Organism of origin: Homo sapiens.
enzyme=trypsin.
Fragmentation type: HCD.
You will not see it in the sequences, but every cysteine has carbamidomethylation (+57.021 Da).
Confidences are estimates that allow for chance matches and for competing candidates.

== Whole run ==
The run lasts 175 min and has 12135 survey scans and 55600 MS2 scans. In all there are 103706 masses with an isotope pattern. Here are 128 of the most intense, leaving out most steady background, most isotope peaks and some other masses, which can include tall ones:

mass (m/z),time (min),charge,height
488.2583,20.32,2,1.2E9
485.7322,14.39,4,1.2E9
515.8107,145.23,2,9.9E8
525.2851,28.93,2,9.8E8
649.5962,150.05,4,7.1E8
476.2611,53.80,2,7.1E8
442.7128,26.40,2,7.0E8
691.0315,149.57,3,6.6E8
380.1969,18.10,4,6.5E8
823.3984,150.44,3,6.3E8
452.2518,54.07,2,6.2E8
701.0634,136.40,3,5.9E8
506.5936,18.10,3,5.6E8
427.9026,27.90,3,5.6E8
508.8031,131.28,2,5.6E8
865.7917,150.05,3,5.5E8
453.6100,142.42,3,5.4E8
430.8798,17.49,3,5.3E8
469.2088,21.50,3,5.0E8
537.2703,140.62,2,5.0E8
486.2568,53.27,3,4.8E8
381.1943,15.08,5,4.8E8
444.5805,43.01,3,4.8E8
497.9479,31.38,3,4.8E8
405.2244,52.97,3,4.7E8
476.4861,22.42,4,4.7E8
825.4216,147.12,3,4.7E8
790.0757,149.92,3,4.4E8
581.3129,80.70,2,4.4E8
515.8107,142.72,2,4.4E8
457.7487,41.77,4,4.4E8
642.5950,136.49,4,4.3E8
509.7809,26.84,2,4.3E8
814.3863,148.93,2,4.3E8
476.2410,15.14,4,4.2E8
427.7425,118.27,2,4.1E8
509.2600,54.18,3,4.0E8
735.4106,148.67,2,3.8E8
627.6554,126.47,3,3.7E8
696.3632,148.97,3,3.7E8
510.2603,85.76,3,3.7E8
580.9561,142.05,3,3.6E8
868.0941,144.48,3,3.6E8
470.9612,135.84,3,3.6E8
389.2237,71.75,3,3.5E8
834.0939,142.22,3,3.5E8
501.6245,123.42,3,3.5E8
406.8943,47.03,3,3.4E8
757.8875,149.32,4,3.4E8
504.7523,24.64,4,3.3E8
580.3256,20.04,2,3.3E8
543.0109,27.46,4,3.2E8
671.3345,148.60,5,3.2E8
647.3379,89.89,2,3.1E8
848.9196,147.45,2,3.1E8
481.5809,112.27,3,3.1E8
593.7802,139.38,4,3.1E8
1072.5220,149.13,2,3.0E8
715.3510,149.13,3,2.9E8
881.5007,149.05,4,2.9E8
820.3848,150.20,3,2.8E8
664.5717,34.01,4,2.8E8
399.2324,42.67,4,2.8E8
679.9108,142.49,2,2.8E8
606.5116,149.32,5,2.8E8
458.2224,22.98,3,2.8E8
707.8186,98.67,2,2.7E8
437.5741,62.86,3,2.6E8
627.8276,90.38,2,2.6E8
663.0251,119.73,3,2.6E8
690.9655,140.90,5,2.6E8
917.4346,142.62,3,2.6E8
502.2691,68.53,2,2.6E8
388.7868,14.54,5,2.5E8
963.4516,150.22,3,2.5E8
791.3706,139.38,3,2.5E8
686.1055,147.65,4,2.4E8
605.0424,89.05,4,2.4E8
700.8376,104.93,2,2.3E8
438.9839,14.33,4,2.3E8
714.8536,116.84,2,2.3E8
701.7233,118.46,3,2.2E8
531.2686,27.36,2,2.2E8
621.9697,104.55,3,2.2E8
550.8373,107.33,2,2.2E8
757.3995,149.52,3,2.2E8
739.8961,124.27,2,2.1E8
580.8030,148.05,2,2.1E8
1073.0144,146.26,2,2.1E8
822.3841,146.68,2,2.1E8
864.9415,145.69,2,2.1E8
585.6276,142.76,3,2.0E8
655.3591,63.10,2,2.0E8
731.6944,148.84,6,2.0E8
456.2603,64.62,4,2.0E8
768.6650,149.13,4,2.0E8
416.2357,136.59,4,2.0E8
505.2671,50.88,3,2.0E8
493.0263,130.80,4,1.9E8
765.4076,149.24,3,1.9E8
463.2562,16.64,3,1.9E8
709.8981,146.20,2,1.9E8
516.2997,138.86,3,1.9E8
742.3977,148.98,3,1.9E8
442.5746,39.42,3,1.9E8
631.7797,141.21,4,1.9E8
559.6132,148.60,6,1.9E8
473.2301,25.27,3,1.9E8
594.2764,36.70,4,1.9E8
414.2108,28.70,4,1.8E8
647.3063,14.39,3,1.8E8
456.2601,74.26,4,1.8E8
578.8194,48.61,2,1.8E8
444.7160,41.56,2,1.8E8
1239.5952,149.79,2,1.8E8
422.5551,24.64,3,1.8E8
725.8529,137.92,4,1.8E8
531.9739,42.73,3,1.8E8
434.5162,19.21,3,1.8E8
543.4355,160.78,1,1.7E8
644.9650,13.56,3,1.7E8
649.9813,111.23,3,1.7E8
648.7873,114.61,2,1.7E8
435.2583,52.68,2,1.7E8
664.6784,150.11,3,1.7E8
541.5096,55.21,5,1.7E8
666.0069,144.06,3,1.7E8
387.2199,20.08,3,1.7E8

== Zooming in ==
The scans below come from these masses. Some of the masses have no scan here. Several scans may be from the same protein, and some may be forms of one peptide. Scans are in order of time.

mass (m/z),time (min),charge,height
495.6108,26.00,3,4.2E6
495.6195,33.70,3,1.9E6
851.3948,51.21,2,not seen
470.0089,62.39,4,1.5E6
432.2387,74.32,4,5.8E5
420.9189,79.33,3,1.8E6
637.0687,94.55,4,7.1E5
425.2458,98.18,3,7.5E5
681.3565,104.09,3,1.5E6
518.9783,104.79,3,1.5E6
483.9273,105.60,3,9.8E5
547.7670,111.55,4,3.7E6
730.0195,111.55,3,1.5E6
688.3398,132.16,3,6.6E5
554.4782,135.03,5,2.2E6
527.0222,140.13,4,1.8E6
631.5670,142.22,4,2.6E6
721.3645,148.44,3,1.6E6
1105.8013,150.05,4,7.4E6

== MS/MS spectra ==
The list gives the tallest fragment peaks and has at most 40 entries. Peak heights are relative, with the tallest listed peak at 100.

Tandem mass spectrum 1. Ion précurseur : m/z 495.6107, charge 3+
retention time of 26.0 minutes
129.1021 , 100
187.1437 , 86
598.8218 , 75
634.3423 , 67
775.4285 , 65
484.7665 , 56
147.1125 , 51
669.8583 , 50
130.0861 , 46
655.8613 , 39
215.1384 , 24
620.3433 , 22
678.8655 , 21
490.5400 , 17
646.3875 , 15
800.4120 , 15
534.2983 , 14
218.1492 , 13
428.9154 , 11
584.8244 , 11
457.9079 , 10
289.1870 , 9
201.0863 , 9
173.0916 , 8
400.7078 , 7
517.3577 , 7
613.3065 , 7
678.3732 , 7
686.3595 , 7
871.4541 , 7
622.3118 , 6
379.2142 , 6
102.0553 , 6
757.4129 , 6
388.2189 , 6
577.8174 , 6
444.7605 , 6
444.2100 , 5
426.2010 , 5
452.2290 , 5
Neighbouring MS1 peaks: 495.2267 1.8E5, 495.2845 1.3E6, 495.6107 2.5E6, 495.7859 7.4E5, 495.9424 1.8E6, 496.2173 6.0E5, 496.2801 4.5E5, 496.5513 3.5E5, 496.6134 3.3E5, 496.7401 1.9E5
Ions assigned: 129.1021: y1-H2O, 598.8218: b11(2+), 634.3423: b12(2+), 484.7665: b9(2+), 147.1125: y1, 669.8583: b13(2+), 130.0861: y1-NH3, 534.2983: b10(2+), 218.1492: y2, 428.9154: y12(3+), 289.1870: y3, 201.0863: b2, 173.0916: a2, 102.0553: E immonium, 577.8174: y11-NH3(2+)
ID: AEIARRGVDVEAAK [90%]
Protein: Protein phosphatase 1 regulatory subunit 12C (PPP1R12C, Q9BZL4)

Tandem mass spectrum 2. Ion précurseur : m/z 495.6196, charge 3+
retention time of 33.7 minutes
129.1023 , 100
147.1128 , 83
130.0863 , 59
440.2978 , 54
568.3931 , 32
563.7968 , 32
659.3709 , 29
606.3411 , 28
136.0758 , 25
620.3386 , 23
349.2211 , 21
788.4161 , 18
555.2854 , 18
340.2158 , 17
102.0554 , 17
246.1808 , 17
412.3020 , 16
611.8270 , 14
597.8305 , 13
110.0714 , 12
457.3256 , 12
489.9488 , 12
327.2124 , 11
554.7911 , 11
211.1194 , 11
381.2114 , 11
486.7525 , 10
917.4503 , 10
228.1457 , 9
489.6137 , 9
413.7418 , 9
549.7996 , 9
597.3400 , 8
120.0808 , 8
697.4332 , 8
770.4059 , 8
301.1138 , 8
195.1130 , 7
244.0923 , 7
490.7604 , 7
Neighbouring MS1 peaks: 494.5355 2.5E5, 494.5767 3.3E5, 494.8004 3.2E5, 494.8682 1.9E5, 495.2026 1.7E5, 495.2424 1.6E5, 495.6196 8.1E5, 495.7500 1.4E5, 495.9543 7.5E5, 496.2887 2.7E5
Ions assigned: 129.1023: y1-H2O, 147.1128: y1, 130.0863: y1-NH3, 440.2978: b4, 568.3931: b5, 563.7968: b10(2+), 659.3709: y6, 620.3386: b11(2+), 349.2211: b6(2+), 788.4161: y7, 555.2854: b10-NH3(2+), 340.2158: b6-H2O(2+), 102.0554: E immonium, 246.1808: y2, 412.3020: a4, 611.8270: b11-NH3(2+), 489.9488: precursor-NH3(3+), 327.2124: b3, 554.7911: b10-H2O(2+), 211.1194: b2-NH3, 917.4503: y8, 228.1457: b2, 489.6137: precursor-H2O(3+), 413.7418: b7(2+), 697.4332: b6, 770.4059: y7-H2O, 301.1138: internal EGN, 244.0923: internal NE, 490.7604: b9-NH3(2+)
ID: ARVLKEEGNELVK [99%]
Protein: Mitochondrial import receptor subunit TOM34 (TOMM34, Q15785)

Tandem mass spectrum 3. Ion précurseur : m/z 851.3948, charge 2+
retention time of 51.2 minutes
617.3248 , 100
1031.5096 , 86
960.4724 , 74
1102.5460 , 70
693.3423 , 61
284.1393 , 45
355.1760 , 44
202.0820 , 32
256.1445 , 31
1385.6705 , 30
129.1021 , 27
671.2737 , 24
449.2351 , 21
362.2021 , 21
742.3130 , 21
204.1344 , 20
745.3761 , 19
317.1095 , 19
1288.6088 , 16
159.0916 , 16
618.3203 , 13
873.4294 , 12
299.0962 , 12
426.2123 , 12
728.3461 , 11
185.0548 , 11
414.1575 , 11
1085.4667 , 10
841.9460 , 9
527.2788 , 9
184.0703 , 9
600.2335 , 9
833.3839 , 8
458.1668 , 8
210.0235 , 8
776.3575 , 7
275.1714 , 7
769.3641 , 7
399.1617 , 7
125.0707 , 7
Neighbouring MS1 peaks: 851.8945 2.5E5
Ions assigned: 617.3248: y7, 1031.5096: y11, 960.4724: y10, 1102.5460: y12, 693.3423: y14(2+), 284.1393: internal PW, 355.1760: internal PWA, 202.0820: b2, 256.1445: internal PW-CO, 1385.6705: y14, 129.1021: y1-H2O, 671.2737: b6, 449.2351: y5, 362.2021: y4, 742.3130: b7, 204.1344: y2, 745.3761: y8, 317.1095: b3, 1288.6088: y13, 159.0916: W immonium, 873.4294: y9, 299.0962: b3-H2O, 426.2123: internal PWAA, 728.3461: y8-NH3, 185.0548: b2-NH3, 414.1575: b4, 1085.4667: b10, 184.0703: b2-H2O, 600.2335: b5, 275.1714: y3
ID: NSDPWAASQQPASSAGK [99%]
Protein: Epsin-2 (EPN2, O95208)

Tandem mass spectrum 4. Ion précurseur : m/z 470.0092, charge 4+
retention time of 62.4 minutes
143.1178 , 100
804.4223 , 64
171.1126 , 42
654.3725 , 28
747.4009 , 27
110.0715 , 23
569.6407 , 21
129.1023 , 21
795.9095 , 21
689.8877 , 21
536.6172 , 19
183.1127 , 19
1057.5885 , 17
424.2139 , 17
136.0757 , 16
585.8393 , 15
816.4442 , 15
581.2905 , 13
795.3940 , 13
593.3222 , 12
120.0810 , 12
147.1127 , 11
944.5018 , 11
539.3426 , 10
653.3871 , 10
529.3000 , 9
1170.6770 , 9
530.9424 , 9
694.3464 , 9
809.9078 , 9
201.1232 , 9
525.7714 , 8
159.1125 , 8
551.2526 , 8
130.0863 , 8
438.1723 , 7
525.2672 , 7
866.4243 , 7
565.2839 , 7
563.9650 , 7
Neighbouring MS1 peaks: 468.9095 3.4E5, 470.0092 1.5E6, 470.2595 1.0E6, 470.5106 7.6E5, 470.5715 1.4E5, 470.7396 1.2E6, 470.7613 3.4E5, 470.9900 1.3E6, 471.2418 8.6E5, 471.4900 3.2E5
Ions assigned: 143.1178: a2, 804.4223: y13(2+), 171.1126: b2, 654.3725: y10(2+), 747.4009: y12(2+), 110.0715: H immonium, 569.6407: y14(3+), 129.1023: y1-H2O, 795.9095: y13-NH3(2+), 689.8877: y11(2+), 536.6172: y13(3+), 1057.5885: y8, 136.0757: Y immonium, 585.8393: y9(2+), 816.4442: y6, 593.3222: y15(3+), 147.1127: y1, 944.5018: y7, 539.3426: y4, 653.3871: y5, 529.3000: y8(2+), 1170.6770: y9, 130.0863: y1-NH3, 438.1723: internal NDAH
ID: VAVNDAHLLQYNHRVK [99%]
Protein: Galectin-3 (LGALS3, P17931)

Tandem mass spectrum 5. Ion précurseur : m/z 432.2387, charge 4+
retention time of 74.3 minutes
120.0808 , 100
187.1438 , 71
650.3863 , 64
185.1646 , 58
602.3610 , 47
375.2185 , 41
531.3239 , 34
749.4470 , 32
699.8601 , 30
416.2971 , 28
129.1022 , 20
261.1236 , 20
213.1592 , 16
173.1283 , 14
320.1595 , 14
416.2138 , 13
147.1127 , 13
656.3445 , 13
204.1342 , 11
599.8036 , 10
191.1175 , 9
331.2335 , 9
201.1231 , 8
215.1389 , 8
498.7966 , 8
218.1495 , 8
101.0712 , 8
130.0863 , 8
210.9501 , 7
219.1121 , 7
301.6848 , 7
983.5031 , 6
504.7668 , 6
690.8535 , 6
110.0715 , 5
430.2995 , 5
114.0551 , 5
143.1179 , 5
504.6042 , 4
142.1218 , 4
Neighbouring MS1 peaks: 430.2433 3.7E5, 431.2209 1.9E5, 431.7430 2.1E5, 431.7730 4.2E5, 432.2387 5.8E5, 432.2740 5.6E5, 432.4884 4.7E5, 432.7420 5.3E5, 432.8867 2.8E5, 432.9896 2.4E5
Ions assigned: 187.1438: a2, 699.8601: y12(2+), 129.1022: y1-H2O, 416.2138: y4, 147.1127: y1, 656.3445: y11(2+), 204.1342: y2, 599.8036: y10(2+), 215.1389: b2, 130.0863: y1-NH3, 690.8535: y12-H2O(2+), 110.0715: H immonium, 504.6042: y13(3+)
ID: TILSLMTREKHPDGK [99%]
Protein: ATP-citrate synthase (ACLY, P53396)

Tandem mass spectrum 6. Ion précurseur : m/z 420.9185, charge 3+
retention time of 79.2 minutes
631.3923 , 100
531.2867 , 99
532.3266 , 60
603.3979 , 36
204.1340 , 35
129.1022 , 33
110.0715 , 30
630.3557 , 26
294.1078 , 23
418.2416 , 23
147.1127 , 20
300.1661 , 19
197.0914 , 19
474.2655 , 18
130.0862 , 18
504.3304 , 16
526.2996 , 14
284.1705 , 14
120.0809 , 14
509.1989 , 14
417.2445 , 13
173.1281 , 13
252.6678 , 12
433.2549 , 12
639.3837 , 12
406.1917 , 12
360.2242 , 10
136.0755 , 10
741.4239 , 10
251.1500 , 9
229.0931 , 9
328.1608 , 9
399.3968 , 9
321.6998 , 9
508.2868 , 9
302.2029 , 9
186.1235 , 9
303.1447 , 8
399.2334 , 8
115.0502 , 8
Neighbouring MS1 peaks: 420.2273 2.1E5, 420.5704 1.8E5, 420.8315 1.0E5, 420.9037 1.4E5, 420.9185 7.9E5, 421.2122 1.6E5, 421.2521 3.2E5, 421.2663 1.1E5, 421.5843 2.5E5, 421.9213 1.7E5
Ions assigned: 631.3923: b5, 531.2867: y7, 532.3266: b4, 603.3979: a5, 204.1340: y2, 129.1022: y1-H2O, 630.3557: y8, 147.1127: y1, 474.2655: y6, 130.0862: y1-NH3, 504.3304: a4, 417.2445: y5, 433.2549: b3, 360.2242: y4, 136.0755: Y immonium, 229.0931: internal GGGG, 186.1235: y2-H2O, 303.1447: b2-NH3, 115.0502: internal GG
ID: YRLVVVGGGGVGK [99%]
Protein: Ras-related protein R-Ras2 (RRAS2, P62070)

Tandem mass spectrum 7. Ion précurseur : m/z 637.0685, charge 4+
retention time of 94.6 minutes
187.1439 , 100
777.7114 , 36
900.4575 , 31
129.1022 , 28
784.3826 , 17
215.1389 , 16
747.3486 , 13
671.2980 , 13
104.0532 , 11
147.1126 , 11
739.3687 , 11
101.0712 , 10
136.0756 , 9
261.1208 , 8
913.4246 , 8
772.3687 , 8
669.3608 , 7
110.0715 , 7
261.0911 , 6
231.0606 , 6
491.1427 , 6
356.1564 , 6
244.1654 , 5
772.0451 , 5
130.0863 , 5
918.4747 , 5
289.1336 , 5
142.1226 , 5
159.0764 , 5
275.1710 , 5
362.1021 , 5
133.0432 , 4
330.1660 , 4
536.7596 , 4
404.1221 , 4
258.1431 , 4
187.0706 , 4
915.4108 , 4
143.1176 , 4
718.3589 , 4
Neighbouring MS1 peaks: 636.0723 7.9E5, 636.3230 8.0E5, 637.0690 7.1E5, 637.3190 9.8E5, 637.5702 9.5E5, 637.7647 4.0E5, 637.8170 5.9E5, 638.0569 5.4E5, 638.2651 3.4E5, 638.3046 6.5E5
Ions assigned: 187.1439: a2, 777.7114: y20(3+), 900.4575: y15(2+), 129.1022: y1-H2O, 215.1389: b2, 104.0532: M immonium, 147.1126: y1, 739.3687: y19(3+), 101.0712: Q immonium, 136.0756: Y immonium, 261.1208: internal PY, 669.3608: y11(2+), 130.0863: y1-NH3, 289.1336: internal CK, 159.0764: internal DA-CO, 275.1710: y2, 133.0432: C(cam) immonium, 330.1660: b3, 404.1221: internal DAGC, 258.1431: y2-NH3, 187.0706: internal DA
ID: TIDAGCKPYMAPERINPELNQK [90%]
Protein: Dual specificity mitogen-activated protein kinase kinase 6 (MAP2K6, P52564)

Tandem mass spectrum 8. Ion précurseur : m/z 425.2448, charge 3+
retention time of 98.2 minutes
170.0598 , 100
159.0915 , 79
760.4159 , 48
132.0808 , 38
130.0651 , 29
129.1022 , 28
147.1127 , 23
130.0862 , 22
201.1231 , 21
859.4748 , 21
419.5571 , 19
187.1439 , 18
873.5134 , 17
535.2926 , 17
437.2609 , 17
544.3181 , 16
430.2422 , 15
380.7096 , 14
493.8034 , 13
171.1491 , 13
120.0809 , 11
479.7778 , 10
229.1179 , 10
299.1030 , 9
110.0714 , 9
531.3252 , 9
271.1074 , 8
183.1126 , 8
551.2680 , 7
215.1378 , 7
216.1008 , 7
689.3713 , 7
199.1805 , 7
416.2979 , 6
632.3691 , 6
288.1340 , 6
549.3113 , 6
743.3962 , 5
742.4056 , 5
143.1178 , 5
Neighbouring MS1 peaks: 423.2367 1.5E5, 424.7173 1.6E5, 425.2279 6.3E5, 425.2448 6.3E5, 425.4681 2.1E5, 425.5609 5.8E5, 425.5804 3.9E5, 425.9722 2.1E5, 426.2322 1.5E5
Ions assigned: 159.0915: W immonium, 129.1022: y1-H2O, 147.1127: y1, 130.0862: y1-NH3, 873.5134: y7, 437.2609: y7(2+), 493.8034: y8(2+), 632.3691: y5, 288.1340: b2
ID: WTLLQERVTK [99%]
Protein: VPS10 domain-containing receptor SorCS2 (SORCS2, Q96PQ0)

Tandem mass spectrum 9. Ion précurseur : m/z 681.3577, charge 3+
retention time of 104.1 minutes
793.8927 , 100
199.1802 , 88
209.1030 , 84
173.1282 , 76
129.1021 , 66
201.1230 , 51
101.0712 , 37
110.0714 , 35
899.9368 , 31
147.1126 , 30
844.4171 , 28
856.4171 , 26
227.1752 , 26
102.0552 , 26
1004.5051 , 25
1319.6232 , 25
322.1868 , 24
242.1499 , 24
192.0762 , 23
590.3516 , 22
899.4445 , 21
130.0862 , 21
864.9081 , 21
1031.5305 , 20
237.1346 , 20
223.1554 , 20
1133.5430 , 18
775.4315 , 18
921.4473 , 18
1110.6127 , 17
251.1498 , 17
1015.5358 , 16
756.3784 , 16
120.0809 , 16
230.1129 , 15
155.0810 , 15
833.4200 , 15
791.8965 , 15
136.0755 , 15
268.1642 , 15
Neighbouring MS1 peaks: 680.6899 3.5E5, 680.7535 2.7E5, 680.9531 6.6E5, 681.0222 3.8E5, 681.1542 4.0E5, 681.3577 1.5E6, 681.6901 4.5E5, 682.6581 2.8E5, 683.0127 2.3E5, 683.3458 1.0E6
Ions assigned: 793.8927: y14(2+), 199.1802: a2, 129.1021: y1-H2O, 101.0712: Q immonium, 899.9368: y16-NH3(2+), 147.1126: y1, 844.4171: y15(2+), 227.1752: b2, 102.0552: E immonium, 1004.5051: y9, 1319.6232: y11, 130.0862: y1-NH3, 1133.5430: y10, 268.1642: internal PGL
ID: IIQTPGLWESEN[Deamidated]QNKGVK [40%]; alternatively IIQTPGLWESENQN[Deamidated]KGVK [35%]; alternatively IIQTPGLWESENQ[Deamidated]NKGVK [10%]
Positional isomers that this scan does not fully resolve.
Protein: Ras-related protein Rab-18 (RAB18, Q9NP72)

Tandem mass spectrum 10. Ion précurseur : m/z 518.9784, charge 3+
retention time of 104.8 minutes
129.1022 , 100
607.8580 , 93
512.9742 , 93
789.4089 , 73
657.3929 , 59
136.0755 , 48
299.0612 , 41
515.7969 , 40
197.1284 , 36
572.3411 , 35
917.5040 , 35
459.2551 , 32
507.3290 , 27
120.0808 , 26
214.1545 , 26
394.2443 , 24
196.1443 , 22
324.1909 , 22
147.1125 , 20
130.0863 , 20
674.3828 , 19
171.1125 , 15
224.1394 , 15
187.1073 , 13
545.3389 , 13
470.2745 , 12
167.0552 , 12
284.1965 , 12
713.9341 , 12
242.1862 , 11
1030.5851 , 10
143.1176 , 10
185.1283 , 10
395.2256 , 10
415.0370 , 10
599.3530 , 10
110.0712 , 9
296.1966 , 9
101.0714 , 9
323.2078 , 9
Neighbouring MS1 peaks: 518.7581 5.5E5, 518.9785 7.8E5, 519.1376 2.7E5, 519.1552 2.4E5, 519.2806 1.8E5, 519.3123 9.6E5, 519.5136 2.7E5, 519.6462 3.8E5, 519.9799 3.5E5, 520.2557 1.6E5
Ions assigned: 129.1022: y1-H2O, 607.8580: y10(2+), 512.9742: precursor-H2O(3+), 789.4089: y6, 657.3929: y11(2+), 515.7969: y8(2+), 572.3411: y9(2+), 917.5040: y7, 459.2551: y7(2+), 507.3290: b5-H2O, 214.1545: a2, 394.2443: b4-H2O, 324.1909: b3-NH3, 147.1125: y1, 130.0863: y1-NH3, 674.3828: y5, 171.1125: internal VA, 224.1394: b2-H2O, 545.3389: y4, 284.1965: internal LVA, 713.9341: y12(2+), 242.1862: y2-H2O, 1030.5851: y8, 143.1176: internal VA-CO, 185.1283: internal AL, 395.2256: b4-NH3, 101.0714: a1, 323.2078: b3-H2O
ID: QLVALLKDEERLK [99%]
Protein: Epsin-2 (EPN2, O95208)

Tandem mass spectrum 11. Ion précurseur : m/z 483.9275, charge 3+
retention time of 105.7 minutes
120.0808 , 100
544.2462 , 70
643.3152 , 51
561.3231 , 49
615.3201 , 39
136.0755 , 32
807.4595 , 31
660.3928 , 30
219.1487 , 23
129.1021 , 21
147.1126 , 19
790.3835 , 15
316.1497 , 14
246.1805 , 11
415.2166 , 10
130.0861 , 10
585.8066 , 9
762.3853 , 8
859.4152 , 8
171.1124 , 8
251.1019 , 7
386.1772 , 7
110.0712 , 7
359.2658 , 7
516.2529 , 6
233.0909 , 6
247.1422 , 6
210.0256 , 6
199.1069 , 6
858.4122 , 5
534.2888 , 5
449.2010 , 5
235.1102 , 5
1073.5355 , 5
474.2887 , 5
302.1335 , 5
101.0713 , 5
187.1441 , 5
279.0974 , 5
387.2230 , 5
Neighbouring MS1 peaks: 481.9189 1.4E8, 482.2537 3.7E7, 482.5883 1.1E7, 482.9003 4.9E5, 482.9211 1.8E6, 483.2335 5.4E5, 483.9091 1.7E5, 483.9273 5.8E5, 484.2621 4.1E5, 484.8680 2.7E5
Ions assigned: 120.0808: F immonium, 544.2462: b5, 643.3152: b6, 561.3231: y5, 615.3201: a6, 807.4595: y7, 660.3928: y6, 219.1487: internal VF-CO, 129.1021: y1-H2O, 147.1126: y1, 790.3835: b7, 316.1497: internal SDI, 246.1805: y2, 415.2166: internal VSDI, 130.0861: y1-NH3, 762.3853: a7, 386.1772: b3, 359.2658: y3, 516.2529: a5, 247.1422: internal VF, 449.2010: internal FVSD, 235.1102: b4-H2O(2+), 474.2887: y4, 302.1335: internal VSD
ID: RNDTGVFVSDIVK [99%]
Protein: Multiple PDZ domain protein (MPDZ, O75970)

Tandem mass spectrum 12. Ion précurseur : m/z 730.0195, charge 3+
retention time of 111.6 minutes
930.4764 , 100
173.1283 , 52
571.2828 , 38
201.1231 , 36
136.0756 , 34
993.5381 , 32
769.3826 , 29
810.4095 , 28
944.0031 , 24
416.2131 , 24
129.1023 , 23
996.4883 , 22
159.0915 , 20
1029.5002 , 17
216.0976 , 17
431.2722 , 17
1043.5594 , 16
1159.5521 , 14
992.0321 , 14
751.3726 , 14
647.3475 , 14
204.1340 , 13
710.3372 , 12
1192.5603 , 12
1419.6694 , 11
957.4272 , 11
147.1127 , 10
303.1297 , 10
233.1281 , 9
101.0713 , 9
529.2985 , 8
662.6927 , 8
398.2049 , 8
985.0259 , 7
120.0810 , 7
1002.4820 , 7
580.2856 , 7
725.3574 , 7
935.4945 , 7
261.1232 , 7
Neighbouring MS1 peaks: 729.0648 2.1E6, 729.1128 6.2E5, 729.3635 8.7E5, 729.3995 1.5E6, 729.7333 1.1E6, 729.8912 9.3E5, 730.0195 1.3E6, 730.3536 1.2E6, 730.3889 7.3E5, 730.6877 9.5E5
Ions assigned: 571.2828: b5, 136.0756: Y immonium, 769.3826: b7, 810.4095: y6, 129.1023: y1-H2O, 996.4883: y7, 159.0915: W immonium, 1029.5002: b9, 431.2722: y3, 1159.5521: y8, 751.3726: b7-H2O, 647.3475: y5, 710.3372: y10(2+), 1192.5603: b10, 1419.6694: y10, 147.1127: y1, 101.0713: Q immonium, 580.2856: y8(2+)
ID: REGIDPTPYYWYTDQRK [99%]
Protein: Asparagine--tRNA ligase, cytoplasmic (NARS1, O43776)

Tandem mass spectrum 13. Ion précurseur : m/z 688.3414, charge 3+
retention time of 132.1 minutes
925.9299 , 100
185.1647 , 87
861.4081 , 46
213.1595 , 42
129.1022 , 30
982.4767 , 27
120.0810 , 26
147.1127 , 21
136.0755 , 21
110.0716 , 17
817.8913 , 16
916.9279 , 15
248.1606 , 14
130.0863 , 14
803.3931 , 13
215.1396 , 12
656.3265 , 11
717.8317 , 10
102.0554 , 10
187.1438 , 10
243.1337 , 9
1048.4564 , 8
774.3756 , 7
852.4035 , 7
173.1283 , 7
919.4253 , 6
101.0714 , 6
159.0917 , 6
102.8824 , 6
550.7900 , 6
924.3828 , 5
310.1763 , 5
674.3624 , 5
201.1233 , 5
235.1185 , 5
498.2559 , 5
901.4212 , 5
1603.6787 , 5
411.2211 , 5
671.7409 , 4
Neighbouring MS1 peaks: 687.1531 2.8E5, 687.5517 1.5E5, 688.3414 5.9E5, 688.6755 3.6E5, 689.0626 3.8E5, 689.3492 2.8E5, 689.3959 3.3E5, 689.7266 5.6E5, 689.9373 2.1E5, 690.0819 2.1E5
Ions assigned: 925.9299: y16(2+), 185.1647: a2, 861.4081: y15(2+), 213.1595: b2, 129.1022: y1-H2O, 982.4767: y17(2+), 120.0810: F immonium, 147.1127: y1, 136.0755: Y immonium, 817.8913: y14(2+), 916.9279: y16-H2O(2+), 248.1606: y2, 130.0863: y1-NH3, 803.3931: y7, 215.1396: internal LE-CO, 656.3265: y6, 717.8317: y12(2+), 102.0554: E immonium, 243.1337: internal LE, 774.3756: y13(2+), 852.4035: y15-H2O(2+), 173.1283: internal SL-CO, 159.0917: W immonium, 201.1233: internal SL, 498.2559: y4, 411.2211: y3
ID: VLESSLWRSSDFGTSYTK [99%]
Protein: VPS10 domain-containing receptor SorCS2 (SORCS2, Q96PQ0)

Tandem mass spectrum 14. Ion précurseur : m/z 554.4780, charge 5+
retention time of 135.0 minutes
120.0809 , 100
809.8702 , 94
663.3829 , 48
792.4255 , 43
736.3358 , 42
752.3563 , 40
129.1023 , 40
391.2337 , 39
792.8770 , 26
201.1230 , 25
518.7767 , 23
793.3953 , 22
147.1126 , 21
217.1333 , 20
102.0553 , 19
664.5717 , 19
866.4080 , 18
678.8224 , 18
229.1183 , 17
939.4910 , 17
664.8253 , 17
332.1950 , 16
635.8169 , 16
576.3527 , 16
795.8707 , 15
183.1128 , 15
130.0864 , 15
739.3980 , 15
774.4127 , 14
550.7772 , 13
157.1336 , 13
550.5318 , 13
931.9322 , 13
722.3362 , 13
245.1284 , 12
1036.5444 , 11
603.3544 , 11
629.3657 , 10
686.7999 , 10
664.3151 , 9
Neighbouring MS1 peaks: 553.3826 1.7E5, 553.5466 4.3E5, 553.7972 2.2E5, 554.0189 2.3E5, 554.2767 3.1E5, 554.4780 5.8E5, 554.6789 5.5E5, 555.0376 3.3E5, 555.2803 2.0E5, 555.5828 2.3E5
Ions assigned: 120.0809: F immonium, 663.3829: y6, 792.4255: y7, 129.1023: y1-H2O, 391.2337: y3, 792.8770: b13(2+), 201.1230: a2, 518.7767: y9(2+), 147.1126: y1, 217.1333: internal FP-CO, 102.0553: E immonium, 866.4080: b14(2+), 229.1183: b2, 939.4910: y8, 332.1950: y6(2+), 576.3527: y5, 130.0864: y1-NH3, 774.4127: y7-H2O, 245.1284: internal FP, 1036.5444: y9
ID: LDNNWGREERQSVFPFESGKPFK via the M+1 peak [90%]
Protein: Galectin-3 (LGALS3, P17931)

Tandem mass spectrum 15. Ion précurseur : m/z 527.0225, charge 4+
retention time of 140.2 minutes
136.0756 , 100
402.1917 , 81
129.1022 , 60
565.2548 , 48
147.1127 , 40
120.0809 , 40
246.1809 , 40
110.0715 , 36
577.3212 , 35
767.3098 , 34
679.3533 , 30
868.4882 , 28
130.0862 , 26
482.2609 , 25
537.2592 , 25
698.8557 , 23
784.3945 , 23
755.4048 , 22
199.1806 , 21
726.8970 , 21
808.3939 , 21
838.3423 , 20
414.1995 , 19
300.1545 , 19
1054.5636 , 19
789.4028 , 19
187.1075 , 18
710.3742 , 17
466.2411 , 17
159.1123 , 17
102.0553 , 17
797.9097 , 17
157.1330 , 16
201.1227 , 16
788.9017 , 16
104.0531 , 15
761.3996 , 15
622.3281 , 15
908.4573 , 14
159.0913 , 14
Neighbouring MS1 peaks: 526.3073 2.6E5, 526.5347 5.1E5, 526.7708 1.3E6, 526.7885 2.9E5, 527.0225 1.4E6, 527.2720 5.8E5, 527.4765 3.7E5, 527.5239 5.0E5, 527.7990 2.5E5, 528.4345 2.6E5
Ions assigned: 136.0756: Y immonium, 402.1917: b3, 129.1022: y1-H2O, 565.2548: b4, 147.1127: y1, 246.1809: y2, 110.0715: H immonium, 577.3212: y9(2+), 767.3098: b6, 868.4882: y7, 130.0862: y1-NH3, 537.2592: a4, 755.4048: y6, 726.8970: y12(2+), 838.3423: b7, 300.1545: internal DAI, 1054.5636: y8, 102.0553: E immonium, 104.0531: M immonium, 761.3996: y13-H2O(2+), 159.0913: W immonium
ID: RMNYSDAIVWLKEHDVK via the M+1 peak [99%]
Protein: Asparagine--tRNA ligase, cytoplasmic (NARS1, O43776)

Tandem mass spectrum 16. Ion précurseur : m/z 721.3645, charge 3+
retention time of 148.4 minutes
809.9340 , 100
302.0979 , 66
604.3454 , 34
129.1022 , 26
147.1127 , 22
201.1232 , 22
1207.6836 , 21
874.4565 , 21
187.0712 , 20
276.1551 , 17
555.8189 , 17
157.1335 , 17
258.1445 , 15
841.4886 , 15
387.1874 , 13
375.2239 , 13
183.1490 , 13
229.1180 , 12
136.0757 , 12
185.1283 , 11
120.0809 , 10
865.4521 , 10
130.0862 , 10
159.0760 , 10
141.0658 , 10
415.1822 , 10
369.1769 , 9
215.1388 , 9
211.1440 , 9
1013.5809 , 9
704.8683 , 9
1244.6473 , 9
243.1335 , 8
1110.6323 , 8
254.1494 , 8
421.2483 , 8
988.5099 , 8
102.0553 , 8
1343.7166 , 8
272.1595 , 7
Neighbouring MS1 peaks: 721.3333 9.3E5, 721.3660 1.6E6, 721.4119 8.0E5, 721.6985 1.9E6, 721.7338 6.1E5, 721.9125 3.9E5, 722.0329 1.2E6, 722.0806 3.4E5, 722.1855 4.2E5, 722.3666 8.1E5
Ions assigned: 809.9340: y15(2+), 302.0979: b3, 129.1022: y1-H2O, 147.1127: y1, 201.1232: internal DL-CO, 874.4565: y16(2+), 187.0712: b2, 276.1551: y2, 258.1445: y2-H2O, 387.1874: a4, 375.2239: y3, 183.1490: internal PI-CO, 229.1180: internal DL, 136.0757: Y immonium, 865.4521: y16-H2O(2+), 130.0862: y1-NH3, 159.0760: a2, 415.1822: b4, 215.1388: internal LE-CO, 211.1440: internal PI, 704.8683: y13(2+), 243.1335: internal LE, 988.5099: y18(2+), 102.0553: E immonium
ID: ADDLEPIMELGRGAYGVVEK [90%]
Protein: Dual specificity mitogen-activated protein kinase kinase 6 (MAP2K6, P52564)

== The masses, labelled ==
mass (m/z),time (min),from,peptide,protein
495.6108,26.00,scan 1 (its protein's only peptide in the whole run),AEIARRGVDVEAAK,PPP1R12C (rests on one peptide)
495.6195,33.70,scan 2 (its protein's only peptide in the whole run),ARVLKEEGNELVK,TOMM34 (rests on one peptide)
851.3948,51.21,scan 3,NSDPWAASQQPASSAGK,EPN2
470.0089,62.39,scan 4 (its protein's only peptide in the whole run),VAVNDAHLLQYNHRVK,LGALS3 (rests on one peptide)
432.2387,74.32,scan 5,TILSLMTREKHPDGK,ACLY
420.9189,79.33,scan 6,YRLVVVGGGGVGK,RRAS2
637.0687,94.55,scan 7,TIDAGCKPYMAPERINPELNQK,MAP2K6
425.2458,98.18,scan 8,WTLLQERVTK,SORCS2
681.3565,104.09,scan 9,IIQTPGLWESEN[Deamidated]QNKGVK (site uncertain),RAB18
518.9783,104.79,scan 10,QLVALLKDEERLK,EPN2
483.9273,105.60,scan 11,RNDTGVFVSDIVK,MPDZ
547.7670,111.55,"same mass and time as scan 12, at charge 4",REGIDPTPYYWYTDQRK,NARS1
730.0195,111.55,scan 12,REGIDPTPYYWYTDQRK,NARS1
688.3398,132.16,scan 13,VLESSLWRSSDFGTSYTK,SORCS2
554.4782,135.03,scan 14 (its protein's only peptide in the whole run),LDNNWGREERQSVFPFESGKPFK via the M+1 peak,LGALS3 (rests on one peptide)
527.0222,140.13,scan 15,RMNYSDAIVWLKEHDVK via the M+1 peak,NARS1
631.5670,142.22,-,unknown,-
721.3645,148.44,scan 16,ADDLEPIMELGRGAYGVVEK,MAP2K6
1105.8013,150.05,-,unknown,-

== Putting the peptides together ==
- Scans 3 and 10: 2 peptides of Epsin-2 (EPN2, O95208). These scans cover residues 129-141 and 407-423 of its 641 residues.
- Scans 4 and 14: 2 peptides of Galectin-3 (LGALS3, P17931). These scans cover residues 177-199 and 211-226 of its 250 residues.
- Scans 7 and 16: 2 peptides of Dual specificity mitogen-activated protein kinase kinase 6 (MAP2K6, P52564). These scans cover residues 50-69 and 211-232 of its 334 residues.
- Scans 8 and 13: 2 peptides of VPS10 domain-containing receptor SorCS2 (SORCS2, Q96PQ0). These scans cover residues 176-193 and 282-291 of its 1159 residues.
- Scans 12 and 15: 2 peptides of Asparagine--tRNA ligase, cytoplasmic (NARS1, O43776). These scans cover residues 390-406 and 491-507 of its 548 residues.